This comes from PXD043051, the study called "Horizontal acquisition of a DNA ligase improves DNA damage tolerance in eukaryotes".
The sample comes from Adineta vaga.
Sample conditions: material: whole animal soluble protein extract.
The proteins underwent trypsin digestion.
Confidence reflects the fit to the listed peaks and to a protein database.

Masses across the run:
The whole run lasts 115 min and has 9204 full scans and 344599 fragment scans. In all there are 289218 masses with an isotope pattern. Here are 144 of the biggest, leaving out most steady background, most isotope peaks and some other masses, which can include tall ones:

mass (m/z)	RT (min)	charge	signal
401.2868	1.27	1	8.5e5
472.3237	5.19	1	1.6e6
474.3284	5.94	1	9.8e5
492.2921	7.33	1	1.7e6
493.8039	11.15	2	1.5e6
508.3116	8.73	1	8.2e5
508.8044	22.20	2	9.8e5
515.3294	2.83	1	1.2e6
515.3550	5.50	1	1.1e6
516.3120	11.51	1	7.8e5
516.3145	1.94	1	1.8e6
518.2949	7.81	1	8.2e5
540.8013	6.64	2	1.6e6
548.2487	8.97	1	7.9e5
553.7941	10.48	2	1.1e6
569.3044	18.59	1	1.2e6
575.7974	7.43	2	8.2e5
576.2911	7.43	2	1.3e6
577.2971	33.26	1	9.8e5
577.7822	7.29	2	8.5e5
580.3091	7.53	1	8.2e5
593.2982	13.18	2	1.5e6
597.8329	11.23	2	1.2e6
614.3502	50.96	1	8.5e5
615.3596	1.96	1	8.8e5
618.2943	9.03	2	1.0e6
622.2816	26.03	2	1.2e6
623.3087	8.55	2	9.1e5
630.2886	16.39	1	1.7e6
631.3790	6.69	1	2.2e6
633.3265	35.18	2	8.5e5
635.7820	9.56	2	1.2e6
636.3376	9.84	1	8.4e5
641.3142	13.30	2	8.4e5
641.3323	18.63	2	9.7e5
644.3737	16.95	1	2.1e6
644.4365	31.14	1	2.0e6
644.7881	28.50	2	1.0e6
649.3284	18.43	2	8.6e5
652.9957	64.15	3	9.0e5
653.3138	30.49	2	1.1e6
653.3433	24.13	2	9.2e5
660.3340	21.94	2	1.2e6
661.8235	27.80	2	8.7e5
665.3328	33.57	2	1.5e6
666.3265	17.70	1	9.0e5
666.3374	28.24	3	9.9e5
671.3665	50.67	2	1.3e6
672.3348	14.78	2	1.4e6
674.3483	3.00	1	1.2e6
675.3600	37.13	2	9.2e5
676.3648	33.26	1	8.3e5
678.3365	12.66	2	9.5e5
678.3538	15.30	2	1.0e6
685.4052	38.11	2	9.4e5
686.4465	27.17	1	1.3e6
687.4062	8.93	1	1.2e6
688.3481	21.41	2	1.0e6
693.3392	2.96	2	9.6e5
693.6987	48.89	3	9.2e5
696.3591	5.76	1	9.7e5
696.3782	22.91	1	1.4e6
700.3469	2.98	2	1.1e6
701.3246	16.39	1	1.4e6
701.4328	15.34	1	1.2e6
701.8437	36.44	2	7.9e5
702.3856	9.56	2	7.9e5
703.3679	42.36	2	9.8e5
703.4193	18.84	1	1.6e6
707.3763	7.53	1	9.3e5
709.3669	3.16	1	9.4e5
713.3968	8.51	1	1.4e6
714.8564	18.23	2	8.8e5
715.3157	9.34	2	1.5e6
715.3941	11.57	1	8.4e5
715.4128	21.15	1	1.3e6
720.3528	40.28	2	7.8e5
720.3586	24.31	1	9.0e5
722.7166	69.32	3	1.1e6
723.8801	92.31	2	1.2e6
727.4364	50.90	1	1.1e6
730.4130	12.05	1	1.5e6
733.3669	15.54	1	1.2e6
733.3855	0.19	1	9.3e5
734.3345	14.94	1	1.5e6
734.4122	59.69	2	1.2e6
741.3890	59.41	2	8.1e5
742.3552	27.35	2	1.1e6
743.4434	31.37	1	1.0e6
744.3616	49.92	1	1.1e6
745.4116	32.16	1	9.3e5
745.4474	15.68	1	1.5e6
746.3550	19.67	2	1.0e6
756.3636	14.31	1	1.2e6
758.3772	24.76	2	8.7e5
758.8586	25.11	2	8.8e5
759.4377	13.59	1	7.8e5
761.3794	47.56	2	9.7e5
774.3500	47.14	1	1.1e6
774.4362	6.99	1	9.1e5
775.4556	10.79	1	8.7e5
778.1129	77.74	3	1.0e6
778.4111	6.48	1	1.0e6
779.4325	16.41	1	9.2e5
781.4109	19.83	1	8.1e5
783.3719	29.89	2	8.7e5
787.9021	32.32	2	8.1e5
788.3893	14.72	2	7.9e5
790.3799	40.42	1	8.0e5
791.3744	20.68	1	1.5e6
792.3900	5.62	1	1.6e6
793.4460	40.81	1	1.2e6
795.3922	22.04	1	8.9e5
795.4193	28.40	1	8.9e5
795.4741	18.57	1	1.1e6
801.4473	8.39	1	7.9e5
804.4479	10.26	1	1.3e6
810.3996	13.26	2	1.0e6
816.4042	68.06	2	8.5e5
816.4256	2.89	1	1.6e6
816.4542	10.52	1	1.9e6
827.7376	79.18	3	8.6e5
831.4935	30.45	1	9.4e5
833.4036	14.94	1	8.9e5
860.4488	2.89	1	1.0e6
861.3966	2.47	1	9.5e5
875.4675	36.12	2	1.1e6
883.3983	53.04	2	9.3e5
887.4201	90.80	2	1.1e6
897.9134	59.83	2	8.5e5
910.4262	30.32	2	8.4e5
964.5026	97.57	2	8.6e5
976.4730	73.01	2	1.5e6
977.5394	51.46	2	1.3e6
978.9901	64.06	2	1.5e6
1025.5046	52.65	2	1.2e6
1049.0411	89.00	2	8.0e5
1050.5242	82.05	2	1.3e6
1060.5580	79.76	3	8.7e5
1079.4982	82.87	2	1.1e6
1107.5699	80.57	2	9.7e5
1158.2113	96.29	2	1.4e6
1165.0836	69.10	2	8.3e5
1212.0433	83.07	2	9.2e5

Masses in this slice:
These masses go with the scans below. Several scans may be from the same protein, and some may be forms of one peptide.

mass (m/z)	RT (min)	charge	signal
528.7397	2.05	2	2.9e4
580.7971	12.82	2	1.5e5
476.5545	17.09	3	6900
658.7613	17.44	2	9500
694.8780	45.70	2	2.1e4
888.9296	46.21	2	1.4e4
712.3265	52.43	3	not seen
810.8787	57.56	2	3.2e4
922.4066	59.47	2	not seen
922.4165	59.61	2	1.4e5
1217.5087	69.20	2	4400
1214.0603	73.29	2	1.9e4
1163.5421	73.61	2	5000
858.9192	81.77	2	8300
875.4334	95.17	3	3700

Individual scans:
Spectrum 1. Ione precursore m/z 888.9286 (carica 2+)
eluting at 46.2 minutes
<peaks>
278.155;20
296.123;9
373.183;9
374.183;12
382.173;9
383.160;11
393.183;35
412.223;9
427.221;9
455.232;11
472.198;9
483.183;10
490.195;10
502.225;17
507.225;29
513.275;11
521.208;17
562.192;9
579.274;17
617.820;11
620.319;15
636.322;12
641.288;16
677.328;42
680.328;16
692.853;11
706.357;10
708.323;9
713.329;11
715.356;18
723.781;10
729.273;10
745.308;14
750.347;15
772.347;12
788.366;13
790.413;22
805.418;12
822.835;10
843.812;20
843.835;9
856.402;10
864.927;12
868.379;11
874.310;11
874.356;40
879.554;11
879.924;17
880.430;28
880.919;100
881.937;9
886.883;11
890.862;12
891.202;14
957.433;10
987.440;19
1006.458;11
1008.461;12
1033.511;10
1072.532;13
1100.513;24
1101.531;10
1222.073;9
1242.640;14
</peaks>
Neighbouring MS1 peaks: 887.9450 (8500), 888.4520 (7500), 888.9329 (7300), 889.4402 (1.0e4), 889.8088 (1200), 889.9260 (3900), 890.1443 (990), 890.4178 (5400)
Assignment: RSEEQDELLGINDMK (prob. 99%)
Ions assigned: y(2) 278.155, y(3) 393.183, y(4) 507.225, y(5) 620.319, y(6) 677.328, y(7) 790.413, b(3) 373.183, b(4) 502.225, b(6) 745.308, b(7) 874.356, b(8) 987.440, b(9) 1100.513, b(10)^2+ 579.274, b(13)^2+ 750.347, y(4)-NH3 490.195, a(9) 1072.532, precursor-H2O^2+ 879.924, precursor-H2O^2+ isotope 880.430

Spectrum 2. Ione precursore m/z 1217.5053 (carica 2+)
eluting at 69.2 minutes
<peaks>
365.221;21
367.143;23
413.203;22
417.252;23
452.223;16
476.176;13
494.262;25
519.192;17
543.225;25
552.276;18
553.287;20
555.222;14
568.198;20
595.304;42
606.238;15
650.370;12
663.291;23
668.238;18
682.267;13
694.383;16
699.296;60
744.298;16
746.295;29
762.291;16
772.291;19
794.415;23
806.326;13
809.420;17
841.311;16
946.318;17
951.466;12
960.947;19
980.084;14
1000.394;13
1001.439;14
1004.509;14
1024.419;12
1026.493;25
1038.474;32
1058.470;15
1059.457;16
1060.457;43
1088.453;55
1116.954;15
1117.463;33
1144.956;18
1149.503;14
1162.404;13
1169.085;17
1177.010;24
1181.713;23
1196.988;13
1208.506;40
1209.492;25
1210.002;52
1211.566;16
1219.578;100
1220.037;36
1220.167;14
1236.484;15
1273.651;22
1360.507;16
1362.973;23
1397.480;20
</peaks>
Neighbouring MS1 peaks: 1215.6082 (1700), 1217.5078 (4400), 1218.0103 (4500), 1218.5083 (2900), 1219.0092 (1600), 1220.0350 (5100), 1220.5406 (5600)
Assignment: DSGGPGDIC(+57.02)SSESFNDDVTEFAK (prob. 90%)
Ions assigned: y(3) 365.221, y(4) 494.262, y(5) 595.304, y(6) 694.383, y(7) 809.420, y(9) 1038.474, y(19)^2+ 1059.457, b(8) 699.296, b(7)-H2O 568.198, b(9)-H2O 841.311, precursor-H2O^2+ 1208.506, internal PGDIC(+57.02) 543.225

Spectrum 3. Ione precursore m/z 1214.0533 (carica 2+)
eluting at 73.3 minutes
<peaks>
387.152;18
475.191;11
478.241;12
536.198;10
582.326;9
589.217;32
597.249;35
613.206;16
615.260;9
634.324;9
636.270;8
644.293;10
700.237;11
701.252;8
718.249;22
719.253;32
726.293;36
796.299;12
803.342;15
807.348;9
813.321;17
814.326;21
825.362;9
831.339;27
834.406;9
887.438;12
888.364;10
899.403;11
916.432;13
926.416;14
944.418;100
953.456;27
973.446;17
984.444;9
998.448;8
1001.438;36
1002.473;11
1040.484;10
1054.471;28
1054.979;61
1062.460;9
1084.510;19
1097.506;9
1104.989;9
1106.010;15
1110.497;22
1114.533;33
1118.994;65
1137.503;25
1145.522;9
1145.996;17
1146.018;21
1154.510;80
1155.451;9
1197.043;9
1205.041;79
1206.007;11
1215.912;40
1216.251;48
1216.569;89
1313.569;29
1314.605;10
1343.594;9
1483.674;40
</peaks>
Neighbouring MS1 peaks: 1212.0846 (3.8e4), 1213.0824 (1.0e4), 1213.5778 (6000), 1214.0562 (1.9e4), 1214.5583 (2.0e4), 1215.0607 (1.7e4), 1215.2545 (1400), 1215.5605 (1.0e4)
Assignment: unidentified

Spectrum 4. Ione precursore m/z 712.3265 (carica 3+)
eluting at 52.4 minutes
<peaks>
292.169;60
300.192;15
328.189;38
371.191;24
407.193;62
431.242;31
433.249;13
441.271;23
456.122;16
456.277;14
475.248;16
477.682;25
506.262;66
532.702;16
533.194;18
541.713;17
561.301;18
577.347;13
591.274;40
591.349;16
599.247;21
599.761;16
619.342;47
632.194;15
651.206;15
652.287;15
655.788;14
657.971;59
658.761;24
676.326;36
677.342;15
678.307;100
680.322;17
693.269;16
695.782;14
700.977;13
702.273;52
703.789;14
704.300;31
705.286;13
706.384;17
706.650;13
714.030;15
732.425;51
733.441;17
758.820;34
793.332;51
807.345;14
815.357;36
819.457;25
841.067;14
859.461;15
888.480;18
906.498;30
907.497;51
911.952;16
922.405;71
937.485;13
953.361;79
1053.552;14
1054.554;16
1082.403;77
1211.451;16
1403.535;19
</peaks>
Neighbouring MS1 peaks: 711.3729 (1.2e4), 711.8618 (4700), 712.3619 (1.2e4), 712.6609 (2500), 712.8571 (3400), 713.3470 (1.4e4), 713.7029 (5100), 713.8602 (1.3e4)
Assignment: YKDVILSSFEC(+57.02)DSC(+57.02)HFK (prob. 99%)
Ions assigned: y(3) 431.242, y(4) 591.274, y(5) 678.307, y(6) 793.332, y(7) 953.361, y(8) 1082.403, y(8)^2+ 541.713, y(10)^2+ 658.761, y(11) 1403.535, y(11)^2+ 702.273, y(12)^2+ 758.820, y(13)^2+ 815.357, y(15)^2+ 922.405, y(16)^3+ 657.971, b(2) 292.169, b(3) 407.193, b(4) 506.262, b(5) 619.342, b(6) 732.425, b(7) 819.457, b(8) 906.498, b(9) 1053.552, y(8)-H2O^2+ 532.702, y(8)-NH3^2+ 533.194, y(9)-H2O 1211.451, y(11)-H2O^2+ 693.269, b(8)-H2O 888.480, a(5) 591.349, precursor-NH3^3+ 706.650, internal DVI 328.189, internal DVIL 441.271, b(9) isotope 1054.554

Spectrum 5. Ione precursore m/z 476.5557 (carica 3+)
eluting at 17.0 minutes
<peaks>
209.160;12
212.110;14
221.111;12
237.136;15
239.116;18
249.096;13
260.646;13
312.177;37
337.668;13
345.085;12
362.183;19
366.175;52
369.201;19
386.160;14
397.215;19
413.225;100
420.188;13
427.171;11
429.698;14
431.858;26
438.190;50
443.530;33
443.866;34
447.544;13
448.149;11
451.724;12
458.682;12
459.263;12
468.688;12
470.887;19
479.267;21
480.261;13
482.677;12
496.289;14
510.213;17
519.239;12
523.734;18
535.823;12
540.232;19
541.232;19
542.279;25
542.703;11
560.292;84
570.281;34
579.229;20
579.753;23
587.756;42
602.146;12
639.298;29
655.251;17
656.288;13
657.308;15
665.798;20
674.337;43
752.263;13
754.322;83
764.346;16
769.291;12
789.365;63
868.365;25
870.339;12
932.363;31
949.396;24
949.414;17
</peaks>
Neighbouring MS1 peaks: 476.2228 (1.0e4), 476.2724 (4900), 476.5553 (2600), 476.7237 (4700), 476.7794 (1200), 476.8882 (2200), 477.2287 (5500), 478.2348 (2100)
Assignment: VHELC(+57.02)DNFTHR (prob. 99%)
Ions assigned: y(2) 312.177, y(3) 413.225, y(4) 560.292, y(5) 674.337, y(5)^2+ 337.668, y(6) 789.365, y(7) 949.396, y(10)^3+ 443.530, b(2) 237.136, b(3) 366.175, b(4) 479.267, b(5) 639.298, b(6) 754.322, b(7) 868.365, y(4)-H2O 542.279, y(5)-NH3 657.308, y(7)-NH3 932.363, y(9)-NH3^2+ 587.756, y(10)-NH3^2+ 656.288, precursor-NH3^3+ 470.887, internal TH 239.116, y(10)^3+ isotope 443.866

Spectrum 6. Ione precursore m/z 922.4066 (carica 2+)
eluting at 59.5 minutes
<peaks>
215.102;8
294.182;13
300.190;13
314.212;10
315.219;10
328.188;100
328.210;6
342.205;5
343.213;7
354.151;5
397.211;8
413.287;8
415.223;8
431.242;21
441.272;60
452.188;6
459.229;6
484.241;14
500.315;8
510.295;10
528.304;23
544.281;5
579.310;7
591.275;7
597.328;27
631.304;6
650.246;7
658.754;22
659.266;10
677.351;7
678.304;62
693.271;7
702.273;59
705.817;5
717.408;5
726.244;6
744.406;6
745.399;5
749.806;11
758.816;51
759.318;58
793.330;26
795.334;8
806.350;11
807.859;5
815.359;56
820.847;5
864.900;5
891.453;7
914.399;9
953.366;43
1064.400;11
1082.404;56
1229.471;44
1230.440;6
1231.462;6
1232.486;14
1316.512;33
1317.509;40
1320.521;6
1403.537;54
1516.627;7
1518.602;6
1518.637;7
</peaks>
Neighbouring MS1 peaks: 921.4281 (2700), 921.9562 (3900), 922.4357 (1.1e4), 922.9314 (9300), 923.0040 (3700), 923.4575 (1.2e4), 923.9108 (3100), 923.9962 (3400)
Relative to scan 4, this peptide measures about 291.16 Da lighter. Shared peaks include scan 4's y(6), y(7), y(8), y(10)^2+, y(11), y(11)^2+, y(12)^2+ and y(13)^2+. Moved by the same mass: that scan's b(4) to 215.102 (b(2) here), b(5) to 328.188 (b(3) here), b(6) to 441.272 (b(4) here), b(7) to 528.304 (b(5) here).
Assignment: DVILSSFEC(+57.02)DSC(+57.02)HFK (prob. 99%)
Ions assigned: y(2) 294.182, y(3) 431.242, y(4) 591.275, y(5) 678.304, y(6) 793.330, y(7) 953.366, y(8) 1082.404, y(9) 1229.471, y(10) 1316.512, y(10)^2+ 658.754, y(11) 1403.537, y(11)^2+ 702.273, y(12) 1516.627, y(12)^2+ 758.816, y(13)^2+ 815.359, y(14)^2+ 864.900, b(2) 215.102, b(3) 328.188, b(4) 441.272, b(5) 528.304, b(8) 891.453, y(8)-H2O 1064.400, y(10)-NH3^2+ 650.246, y(11)-H2O^2+ 693.271, y(12)-H2O^2+ 749.806, y(13)-H2O^2+ 806.350, b(5)-H2O 510.295, b(6)-H2O 597.328, a(3) 300.190, y(12)^2+ isotope 759.318, y(10) isotope 1317.509

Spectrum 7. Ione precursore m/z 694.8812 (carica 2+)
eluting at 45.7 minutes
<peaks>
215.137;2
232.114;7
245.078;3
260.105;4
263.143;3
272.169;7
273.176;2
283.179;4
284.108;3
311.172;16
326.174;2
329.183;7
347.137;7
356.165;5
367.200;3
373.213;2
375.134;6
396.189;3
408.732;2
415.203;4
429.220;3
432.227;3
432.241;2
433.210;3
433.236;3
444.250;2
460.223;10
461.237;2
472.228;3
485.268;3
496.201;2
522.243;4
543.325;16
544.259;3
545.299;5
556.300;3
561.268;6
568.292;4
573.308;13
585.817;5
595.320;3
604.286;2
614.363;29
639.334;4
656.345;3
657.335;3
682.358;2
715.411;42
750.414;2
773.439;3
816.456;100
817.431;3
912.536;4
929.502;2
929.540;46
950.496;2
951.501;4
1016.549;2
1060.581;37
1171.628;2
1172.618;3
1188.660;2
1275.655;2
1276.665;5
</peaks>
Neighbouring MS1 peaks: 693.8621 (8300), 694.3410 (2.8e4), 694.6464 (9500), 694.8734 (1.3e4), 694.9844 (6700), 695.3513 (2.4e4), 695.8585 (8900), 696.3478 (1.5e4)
Assignment: ISQMITTASAIPR (prob. 99%)
Ions assigned: y(2) 272.169, y(5) 543.325, y(6) 614.363, y(7) 715.411, y(8) 816.456, y(8)^2+ 408.732, y(9) 929.540, y(10) 1060.581, y(12) 1275.655, b(3) 329.183, b(4) 460.223, b(5) 573.308, y(11)-NH3 1171.628, y(11)-H2O^2+ 585.817, b(3)-H2O 311.172, b(6)-H2O 656.345, b(6)-NH3 657.335, a(4) 432.227, internal IT 215.137, internal QM 260.105, internal SQM 347.137

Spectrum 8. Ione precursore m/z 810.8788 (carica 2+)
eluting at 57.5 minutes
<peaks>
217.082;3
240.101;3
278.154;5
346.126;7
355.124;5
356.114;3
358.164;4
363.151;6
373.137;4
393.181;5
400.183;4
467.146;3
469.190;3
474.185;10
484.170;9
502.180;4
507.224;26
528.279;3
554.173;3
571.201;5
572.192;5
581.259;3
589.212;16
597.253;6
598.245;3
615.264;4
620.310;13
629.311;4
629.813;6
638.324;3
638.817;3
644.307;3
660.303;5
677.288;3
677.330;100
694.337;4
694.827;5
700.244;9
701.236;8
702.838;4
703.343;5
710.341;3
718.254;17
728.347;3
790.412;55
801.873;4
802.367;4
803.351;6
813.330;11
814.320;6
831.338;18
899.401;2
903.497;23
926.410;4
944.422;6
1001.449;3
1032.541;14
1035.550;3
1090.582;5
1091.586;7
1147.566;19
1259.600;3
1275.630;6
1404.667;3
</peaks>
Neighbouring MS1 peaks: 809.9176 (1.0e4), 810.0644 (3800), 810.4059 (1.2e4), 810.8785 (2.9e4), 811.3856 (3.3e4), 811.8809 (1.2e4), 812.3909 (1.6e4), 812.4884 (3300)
Relative to scan 1, this peptide measures about 156.10 Da lighter. The peaks in common include scan 1's y(2), y(3), y(4), y(5), y(6) and y(7). Moved by the same mass: that scan's b(3) to 217.082 (b(2) here), b(4) to 346.126 (b(3) here), b(6) to 589.212 (b(5) here), b(7) to 718.254 (b(6) here), b(8) to 831.338 (b(7) here).
Assignment: SEEQDELLGINDMK (prob. 99%)
Ions assigned: y(2) 278.154, y(3) 393.181, y(4) 507.224, y(5) 620.310, y(6) 677.330, y(7) 790.412, y(8) 903.497, y(9) 1032.541, y(10) 1147.566, y(11) 1275.630, y(11)^2+ 638.324, y(12) 1404.667, y(12)^2+ 702.838, b(2) 217.082, b(3) 346.126, b(4) 474.185, b(5) 589.212, b(6) 718.254, b(7) 831.338, b(8) 944.422, b(9) 1001.449, y(6)-NH3 660.303, y(11)-H2O^2+ 629.311, b(5)-H2O 571.201, b(6)-H2O 700.244, b(7)-H2O 813.330, b(7)-NH3 814.320, b(8)-H2O 926.410, precursor-H2O^2+ 801.873, precursor-NH3^2+ 802.367, internal EQD-H2O 355.124, internal DEL 358.164, internal EQD 373.137, internal GIND 400.183, internal EEQD 502.180, y(12)^2+ isotope 703.343

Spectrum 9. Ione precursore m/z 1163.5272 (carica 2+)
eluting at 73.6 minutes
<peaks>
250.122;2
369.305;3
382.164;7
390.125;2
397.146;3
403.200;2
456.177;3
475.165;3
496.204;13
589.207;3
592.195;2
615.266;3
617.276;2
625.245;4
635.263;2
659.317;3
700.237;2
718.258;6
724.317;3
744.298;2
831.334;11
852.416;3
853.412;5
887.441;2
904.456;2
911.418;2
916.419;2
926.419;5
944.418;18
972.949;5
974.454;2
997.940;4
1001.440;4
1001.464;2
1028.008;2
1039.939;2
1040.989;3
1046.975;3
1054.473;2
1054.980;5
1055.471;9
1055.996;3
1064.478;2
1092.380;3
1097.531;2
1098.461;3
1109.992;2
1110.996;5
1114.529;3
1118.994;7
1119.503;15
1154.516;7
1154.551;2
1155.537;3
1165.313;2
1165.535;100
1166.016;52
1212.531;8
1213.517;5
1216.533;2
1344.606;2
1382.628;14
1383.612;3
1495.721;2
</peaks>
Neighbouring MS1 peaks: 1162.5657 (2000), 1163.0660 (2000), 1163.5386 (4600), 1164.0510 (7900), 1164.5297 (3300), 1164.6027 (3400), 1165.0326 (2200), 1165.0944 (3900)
Compared with scan 8, this peptide measures about 705.30 Da heavier. Recurring here: scan 8's b(5), b(6), b(7), b(8) and b(9). Moved by the same mass, divided by the ion's charge: that scan's y(3) to 1098.461 (y(9) here), y(4) to 1212.531 (y(10) here), y(6) to 1382.628 (y(12) here), y(7) to 1495.721 (y(13) here), y(12)^2+ to 1055.471 (y(18)^2+ here).
Assignment: SEEQDELLGINDMKVENYEA (prob. 99%)
Ions assigned: y(3) 382.164, y(4) 496.204, y(5) 625.245, y(6) 724.317, y(7) 852.416, y(9) 1098.461, y(10) 1212.531, y(12) 1382.628, y(13) 1495.721, y(18)^2+ 1055.471, b(5) 589.207, b(6) 718.258, b(7) 831.334, b(8) 944.418, b(9) 1001.440, b(10) 1114.529, b(17)^2+ 972.949, b(18)^2+ 1054.473, b(19)^2+ 1118.994, y(18)-NH3^2+ 1046.975, y(19)-H2O^2+ 1110.996, b(4)-H2O 456.177, b(6)-H2O 700.237, b(8)-H2O 926.419, b(19)-H2O^2+ 1109.992, precursor-H2O^2+ 1154.516, b(18)^2+ isotope 1054.980, b(19)^2+ isotope 1119.503

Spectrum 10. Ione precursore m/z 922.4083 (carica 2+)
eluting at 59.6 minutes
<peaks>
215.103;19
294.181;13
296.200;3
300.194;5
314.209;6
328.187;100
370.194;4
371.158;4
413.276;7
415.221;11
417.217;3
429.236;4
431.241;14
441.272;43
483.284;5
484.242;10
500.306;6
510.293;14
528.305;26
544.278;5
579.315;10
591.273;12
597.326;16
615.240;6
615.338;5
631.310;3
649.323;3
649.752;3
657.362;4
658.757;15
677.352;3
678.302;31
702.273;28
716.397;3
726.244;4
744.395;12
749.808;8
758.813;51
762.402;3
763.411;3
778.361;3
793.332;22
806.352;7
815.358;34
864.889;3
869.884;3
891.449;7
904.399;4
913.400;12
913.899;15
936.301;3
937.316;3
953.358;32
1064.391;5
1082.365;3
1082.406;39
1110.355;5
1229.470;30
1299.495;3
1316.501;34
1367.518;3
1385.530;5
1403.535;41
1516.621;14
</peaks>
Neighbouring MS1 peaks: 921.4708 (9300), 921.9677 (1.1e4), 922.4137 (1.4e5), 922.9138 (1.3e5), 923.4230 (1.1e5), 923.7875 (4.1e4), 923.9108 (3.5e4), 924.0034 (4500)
The same precursor as scan 6 and at about the same time. Shared peaks include that scan's y(10), y(10)^2+, y(11), y(11)^2+, y(12), y(12)^2+, y(13)^2+ and y(14)^2+.
Assignment: DVILSSFEC(+57.02)DSC(+57.02)HFK (prob. 99%)
Ions assigned: y(2) 294.181, y(3) 431.241, y(4) 591.273, y(5) 678.302, y(6) 793.332, y(7) 953.358, y(8) 1082.406, y(9) 1229.470, y(9)^2+ 615.240, y(10) 1316.501, y(10)^2+ 658.757, y(11) 1403.535, y(11)^2+ 702.273, y(12) 1516.621, y(12)^2+ 758.813, y(13)^2+ 815.358, y(14)^2+ 864.889, b(2) 215.103, b(3) 328.187, b(4) 441.272, b(5) 528.305, b(6) 615.338, b(7) 762.402, b(8) 891.449, y(8)-H2O 1064.391, y(10)-NH3 1299.495, y(10)-H2O^2+ 649.752, y(11)-H2O 1385.530, y(12)-H2O^2+ 749.808, y(13)-H2O^2+ 806.352, b(5)-H2O 510.293, b(6)-H2O 597.326, b(7)-H2O 744.395, a(3) 300.194, a(4) 413.276, a(5) 500.306, precursor-H2O^2+ 913.400, precursor-NH3^2+ 913.899, internal ILS-H2O 296.200, internal ILS 314.209

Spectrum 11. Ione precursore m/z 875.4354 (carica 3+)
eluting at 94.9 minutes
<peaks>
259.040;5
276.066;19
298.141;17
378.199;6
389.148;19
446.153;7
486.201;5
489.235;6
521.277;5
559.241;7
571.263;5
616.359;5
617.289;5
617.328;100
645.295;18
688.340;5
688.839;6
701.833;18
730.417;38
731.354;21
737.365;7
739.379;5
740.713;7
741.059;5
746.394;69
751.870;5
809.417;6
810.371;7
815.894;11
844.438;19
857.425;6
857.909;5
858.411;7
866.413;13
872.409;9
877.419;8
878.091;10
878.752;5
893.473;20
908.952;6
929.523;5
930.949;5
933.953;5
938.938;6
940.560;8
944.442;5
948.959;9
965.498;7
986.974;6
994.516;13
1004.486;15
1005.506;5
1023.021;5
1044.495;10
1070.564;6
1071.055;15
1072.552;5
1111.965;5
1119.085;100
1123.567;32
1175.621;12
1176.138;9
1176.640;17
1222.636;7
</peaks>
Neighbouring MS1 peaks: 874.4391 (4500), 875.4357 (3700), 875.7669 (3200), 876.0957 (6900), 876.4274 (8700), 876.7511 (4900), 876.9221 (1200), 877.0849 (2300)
Assignment: FHFN(+0.98)AIISDQDLVETYLPPFEK (prob. 75%)
Ions assigned: y(5) 617.328, y(6) 730.417, y(7) 893.473, y(8) 994.516, y(9) 1123.567, y(10) 1222.636, b(6) 731.354, b(7) 844.438, b(11)^2+ 645.295, b(12)^2+ 701.833, b(14)^2+ 815.894, b(15)^2+ 866.413, b(17)^2+ 1004.486, b(15)-H2O^2+ 857.425, b(15)-NH3^2+ 857.909, b(16)-H2O^2+ 938.938, b(18)-NH3^2+ 1044.495, internal TYL 378.199, internal SDQD 446.153, b(15)-NH3^2+ isotope 858.411

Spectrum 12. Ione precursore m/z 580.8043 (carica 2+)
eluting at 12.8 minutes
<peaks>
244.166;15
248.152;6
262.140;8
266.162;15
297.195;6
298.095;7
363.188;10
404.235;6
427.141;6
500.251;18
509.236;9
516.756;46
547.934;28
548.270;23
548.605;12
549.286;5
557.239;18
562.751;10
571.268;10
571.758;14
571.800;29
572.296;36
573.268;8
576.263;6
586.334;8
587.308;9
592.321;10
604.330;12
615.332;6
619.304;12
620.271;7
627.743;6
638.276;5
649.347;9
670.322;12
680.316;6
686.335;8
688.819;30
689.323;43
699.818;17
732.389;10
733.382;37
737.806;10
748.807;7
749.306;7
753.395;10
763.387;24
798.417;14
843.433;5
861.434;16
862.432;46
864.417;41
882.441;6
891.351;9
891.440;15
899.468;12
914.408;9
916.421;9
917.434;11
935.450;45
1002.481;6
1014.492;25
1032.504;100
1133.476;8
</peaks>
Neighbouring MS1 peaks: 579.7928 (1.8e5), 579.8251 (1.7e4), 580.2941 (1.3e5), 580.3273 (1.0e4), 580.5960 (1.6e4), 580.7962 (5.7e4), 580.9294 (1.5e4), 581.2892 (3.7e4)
Assignment: no peptide assigned

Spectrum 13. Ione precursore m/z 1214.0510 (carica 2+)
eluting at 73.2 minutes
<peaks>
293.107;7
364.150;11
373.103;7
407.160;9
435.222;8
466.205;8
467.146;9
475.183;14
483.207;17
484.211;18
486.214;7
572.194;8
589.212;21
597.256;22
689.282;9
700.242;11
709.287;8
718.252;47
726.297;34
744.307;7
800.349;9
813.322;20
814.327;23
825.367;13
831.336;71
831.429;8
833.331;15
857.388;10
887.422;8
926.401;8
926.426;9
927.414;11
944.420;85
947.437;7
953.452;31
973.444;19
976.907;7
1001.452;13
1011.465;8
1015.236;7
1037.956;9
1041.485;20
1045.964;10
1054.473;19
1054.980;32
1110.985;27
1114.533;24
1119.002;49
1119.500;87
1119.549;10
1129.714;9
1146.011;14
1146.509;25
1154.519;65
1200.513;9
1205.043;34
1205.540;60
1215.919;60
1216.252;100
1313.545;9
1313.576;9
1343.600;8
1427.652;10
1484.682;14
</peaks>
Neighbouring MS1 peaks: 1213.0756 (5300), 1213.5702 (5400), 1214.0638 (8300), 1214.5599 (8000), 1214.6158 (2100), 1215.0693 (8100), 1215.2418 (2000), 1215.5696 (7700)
Assignment: not identified

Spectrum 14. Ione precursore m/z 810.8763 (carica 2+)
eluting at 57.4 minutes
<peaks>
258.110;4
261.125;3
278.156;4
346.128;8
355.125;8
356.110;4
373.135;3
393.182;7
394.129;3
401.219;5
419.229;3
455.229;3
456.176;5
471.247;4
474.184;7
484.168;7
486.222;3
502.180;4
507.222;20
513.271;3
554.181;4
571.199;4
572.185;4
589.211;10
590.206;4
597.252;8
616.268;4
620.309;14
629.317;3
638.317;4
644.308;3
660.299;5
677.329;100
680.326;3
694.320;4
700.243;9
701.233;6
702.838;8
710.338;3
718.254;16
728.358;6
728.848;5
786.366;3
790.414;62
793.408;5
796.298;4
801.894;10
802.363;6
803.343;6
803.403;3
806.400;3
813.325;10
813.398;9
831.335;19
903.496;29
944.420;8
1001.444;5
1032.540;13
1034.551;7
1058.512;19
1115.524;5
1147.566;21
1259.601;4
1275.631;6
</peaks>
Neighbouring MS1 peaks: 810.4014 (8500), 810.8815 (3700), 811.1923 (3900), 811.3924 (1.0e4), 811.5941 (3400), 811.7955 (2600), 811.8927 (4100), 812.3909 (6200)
The same precursor as scan 8 and at about the same time. Shared peaks include scan 8's y(6), y(7), y(8), y(9), y(10), y(11), y(11)^2+ and y(12)^2+.
Assignment: SEEQDELLGINDMK (prob. 99%)
Ions assigned: y(2) 278.156, y(3) 393.182, y(4) 507.222, y(5) 620.309, y(6) 677.329, y(7) 790.414, y(8) 903.496, y(9) 1032.540, y(10) 1147.566, y(11) 1275.631, y(11)^2+ 638.317, y(12)^2+ 702.838, b(3) 346.128, b(4) 474.184, b(5) 589.211, b(6) 718.254, b(7) 831.335, b(8) 944.420, b(9) 1001.444, y(2)-NH3 261.125, y(6)-NH3 660.299, y(11)-H2O^2+ 629.317, y(12)-NH3^2+ 694.320, b(4)-H2O 456.176, b(5)-H2O 571.199, b(5)-NH3 572.185, b(6)-H2O 700.243, b(6)-NH3 701.233, b(7)-H2O 813.325, a(7) 803.343, precursor-NH3^2+ 802.363, internal EQ 258.110, internal EQD-H2O 355.125, internal EQD 373.135, internal DELL 471.247, internal QDEL 486.222, internal EEQD 502.180

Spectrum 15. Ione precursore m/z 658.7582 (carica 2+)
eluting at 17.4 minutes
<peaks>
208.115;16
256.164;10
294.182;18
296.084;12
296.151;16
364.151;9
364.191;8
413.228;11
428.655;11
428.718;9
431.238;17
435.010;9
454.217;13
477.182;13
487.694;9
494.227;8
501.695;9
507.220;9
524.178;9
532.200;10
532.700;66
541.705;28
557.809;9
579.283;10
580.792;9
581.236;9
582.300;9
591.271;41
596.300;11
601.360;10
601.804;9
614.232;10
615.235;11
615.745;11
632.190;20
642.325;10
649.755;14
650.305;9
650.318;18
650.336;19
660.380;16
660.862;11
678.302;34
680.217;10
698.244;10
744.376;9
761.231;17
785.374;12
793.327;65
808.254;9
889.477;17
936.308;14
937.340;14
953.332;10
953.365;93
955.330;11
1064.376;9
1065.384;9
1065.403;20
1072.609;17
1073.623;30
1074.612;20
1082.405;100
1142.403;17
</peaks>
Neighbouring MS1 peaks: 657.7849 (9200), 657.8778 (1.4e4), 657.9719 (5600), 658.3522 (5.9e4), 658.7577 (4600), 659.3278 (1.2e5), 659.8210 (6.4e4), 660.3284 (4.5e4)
Against scan 6, this peptide measures about 527.30 Da lighter. The peaks in common include that scan's y(2), y(3), y(4), y(5), y(6), y(7) and y(8). Moved by the same mass: scan 6's b(8) to 364.151 (b(3) here).
Assignment: SFEC(+57.02)DSC(+57.02)HFK (prob. 99%)
Ions assigned: y(2) 294.182, y(3) 431.238, y(4) 591.271, y(5) 678.302, y(6) 793.327, y(7) 953.365, y(7)^2+ 477.182, y(8) 1082.405, y(8)^2+ 541.705, y(9)^2+ 615.235, b(3) 364.151, b(4) 524.178, y(3)-H2O 413.228, y(8)-H2O 1064.376, y(8)-NH3 1065.384, y(8)-H2O^2+ 532.700, precursor-H2O^2+ 649.755, internal SC(+57.02)HF 532.200

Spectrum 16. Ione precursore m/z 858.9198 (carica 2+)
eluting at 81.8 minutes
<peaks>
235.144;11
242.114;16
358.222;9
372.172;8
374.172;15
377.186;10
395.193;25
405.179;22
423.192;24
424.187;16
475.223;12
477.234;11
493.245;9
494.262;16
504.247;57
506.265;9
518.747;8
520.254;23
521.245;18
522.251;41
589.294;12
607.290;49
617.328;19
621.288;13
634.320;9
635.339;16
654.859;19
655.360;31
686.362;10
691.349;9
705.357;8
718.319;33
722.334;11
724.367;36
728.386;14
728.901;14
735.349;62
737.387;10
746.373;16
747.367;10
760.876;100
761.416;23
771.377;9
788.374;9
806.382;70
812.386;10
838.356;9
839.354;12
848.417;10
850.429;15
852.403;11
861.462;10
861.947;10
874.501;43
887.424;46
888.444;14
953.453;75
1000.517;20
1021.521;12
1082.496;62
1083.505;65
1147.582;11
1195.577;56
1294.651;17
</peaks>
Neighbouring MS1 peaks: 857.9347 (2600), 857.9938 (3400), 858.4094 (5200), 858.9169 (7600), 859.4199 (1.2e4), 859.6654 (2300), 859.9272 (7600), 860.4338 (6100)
Assignment: unidentified

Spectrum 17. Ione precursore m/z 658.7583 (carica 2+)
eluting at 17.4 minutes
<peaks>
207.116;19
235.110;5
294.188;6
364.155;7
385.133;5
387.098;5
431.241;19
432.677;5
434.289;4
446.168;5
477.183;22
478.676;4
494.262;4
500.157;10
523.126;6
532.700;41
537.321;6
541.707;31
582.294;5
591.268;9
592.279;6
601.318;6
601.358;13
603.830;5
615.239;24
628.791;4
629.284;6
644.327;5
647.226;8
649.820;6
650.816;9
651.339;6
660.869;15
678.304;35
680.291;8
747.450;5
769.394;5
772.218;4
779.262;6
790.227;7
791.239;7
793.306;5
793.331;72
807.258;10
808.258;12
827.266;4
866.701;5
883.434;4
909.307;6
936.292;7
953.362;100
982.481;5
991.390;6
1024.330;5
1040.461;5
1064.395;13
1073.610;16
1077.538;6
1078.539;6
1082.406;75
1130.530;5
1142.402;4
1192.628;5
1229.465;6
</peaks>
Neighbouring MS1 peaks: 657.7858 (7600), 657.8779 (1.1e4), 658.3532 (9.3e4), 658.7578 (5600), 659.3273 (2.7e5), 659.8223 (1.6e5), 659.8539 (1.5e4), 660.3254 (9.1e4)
Same precursor as scan 15 and at about the same time. Shared peaks include that scan's y(4), y(5), y(6), y(7), y(7)^2+, y(8), y(8)^2+ and y(9)^2+.
Assignment: SFEC(+57.02)DSC(+57.02)HFK (prob. 99%)
Ions assigned: y(3) 431.241, y(4) 591.268, y(5) 678.304, y(6) 793.331, y(7) 953.362, y(7)^2+ 477.183, y(8) 1082.406, y(8)^2+ 541.707, y(9) 1229.465, y(9)^2+ 615.239, b(2) 235.110, b(3) 364.155, y(8)-H2O 1064.395, y(8)-H2O^2+ 532.700, a(2) 207.116, internal SC(+57.02)H 385.133, internal DSC(+57.02)H 500.157, internal C(+57.02)DSC(+57.02) 523.126

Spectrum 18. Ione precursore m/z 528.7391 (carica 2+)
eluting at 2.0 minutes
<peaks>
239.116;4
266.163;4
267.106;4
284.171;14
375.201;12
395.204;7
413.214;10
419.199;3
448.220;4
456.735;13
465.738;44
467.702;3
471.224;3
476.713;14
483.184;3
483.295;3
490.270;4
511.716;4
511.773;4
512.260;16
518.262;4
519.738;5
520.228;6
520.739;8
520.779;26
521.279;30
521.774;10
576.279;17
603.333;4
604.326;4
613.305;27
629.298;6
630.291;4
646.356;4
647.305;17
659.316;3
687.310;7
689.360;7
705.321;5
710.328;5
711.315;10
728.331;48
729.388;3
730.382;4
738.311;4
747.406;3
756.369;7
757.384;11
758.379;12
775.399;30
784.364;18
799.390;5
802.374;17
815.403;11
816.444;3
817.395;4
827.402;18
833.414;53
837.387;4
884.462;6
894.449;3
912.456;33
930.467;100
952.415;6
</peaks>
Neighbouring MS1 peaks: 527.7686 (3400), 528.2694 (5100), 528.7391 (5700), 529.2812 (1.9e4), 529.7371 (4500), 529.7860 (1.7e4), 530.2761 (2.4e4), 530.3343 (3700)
Assignment: DNVDTHEAR (prob. 99%)
Ions assigned: y(3) 375.201, y(4) 512.260, y(5) 613.305, y(6) 728.331, y(7) 827.402, y(8)^2+ 471.224, y(6)-H2O 710.328, y(6)-NH3 711.315, precursor-H2O^2+ 519.738, precursor-NH3^2+ 520.228

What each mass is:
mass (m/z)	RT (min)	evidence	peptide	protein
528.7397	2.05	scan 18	DNVDTHEAR	Fibronectin type III-like domain-containing protein (A0A814VX26)
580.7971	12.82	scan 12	unknown	-
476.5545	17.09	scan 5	VHELC(+57.02)DNFTHR	Homeobox domain-containing protein (A0A814U3Q2)
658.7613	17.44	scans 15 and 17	SFEC(+57.02)DSC(+57.02)HFK	Zinc finger ZPR1-type domain-containing protein (A0A814RY77)
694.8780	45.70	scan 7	ISQMITTASAIPR	Fibronectin type III-like domain-containing protein (A0A814VX26)
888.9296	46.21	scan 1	RSEEQDELLGINDMK	Zinc finger ZPR1-type domain-containing protein (A0A814RY77)
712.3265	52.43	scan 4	YKDVILSSFEC(+57.02)DSC(+57.02)HFK	Zinc finger ZPR1-type domain-containing protein (A0A814RY77)
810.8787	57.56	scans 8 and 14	SEEQDELLGINDMK	Zinc finger ZPR1-type domain-containing protein (A0A814RY77)
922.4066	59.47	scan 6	DVILSSFEC(+57.02)DSC(+57.02)HFK	Zinc finger ZPR1-type domain-containing protein (A0A814RY77)
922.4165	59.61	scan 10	DVILSSFEC(+57.02)DSC(+57.02)HFK	Zinc finger ZPR1-type domain-containing protein (A0A814RY77)
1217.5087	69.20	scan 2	DSGGPGDIC(+57.02)SSESFNDDVTEFAK	a variant or close relative of Homeobox domain-containing protein (A0A814U3Q2)
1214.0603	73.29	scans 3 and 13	unknown	-
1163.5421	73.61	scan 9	SEEQDELLGINDMKVENYEA	Zinc finger ZPR1-type domain-containing protein (A0A814RY77)
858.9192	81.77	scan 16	unknown	-
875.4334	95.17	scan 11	FHFN(+0.98)AIISDQDLVETYLPPFEK (uncertain)	Fibronectin type III-like domain-containing protein (A0A814VX26), if the peptide is right

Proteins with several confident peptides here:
- Scans 1, 4, 6, 8, 9, 10, 14, 15 and 17: 6 peptides of Zinc finger ZPR1-type domain-containing protein (EDS130_LOCUS11380, A0A814RY77, Adineta ricciae). These scans cover residues 48-64 and 443-463 of its 464 residues.
- Scans 2 and 5: 2 peptides of Homeobox domain-containing protein (EDS130_LOCUS23459, A0A814U3Q2, Adineta ricciae) or of its close relatives.
- Scans 7 and 18: 2 peptides of Fibronectin type III-like domain-containing protein (XAT740_LOCUS23121, A0A814VX26, Adineta ricciae). These scans cover residues 59-71 and 367-375 of its 764 residues. Scan 11 may belong here too.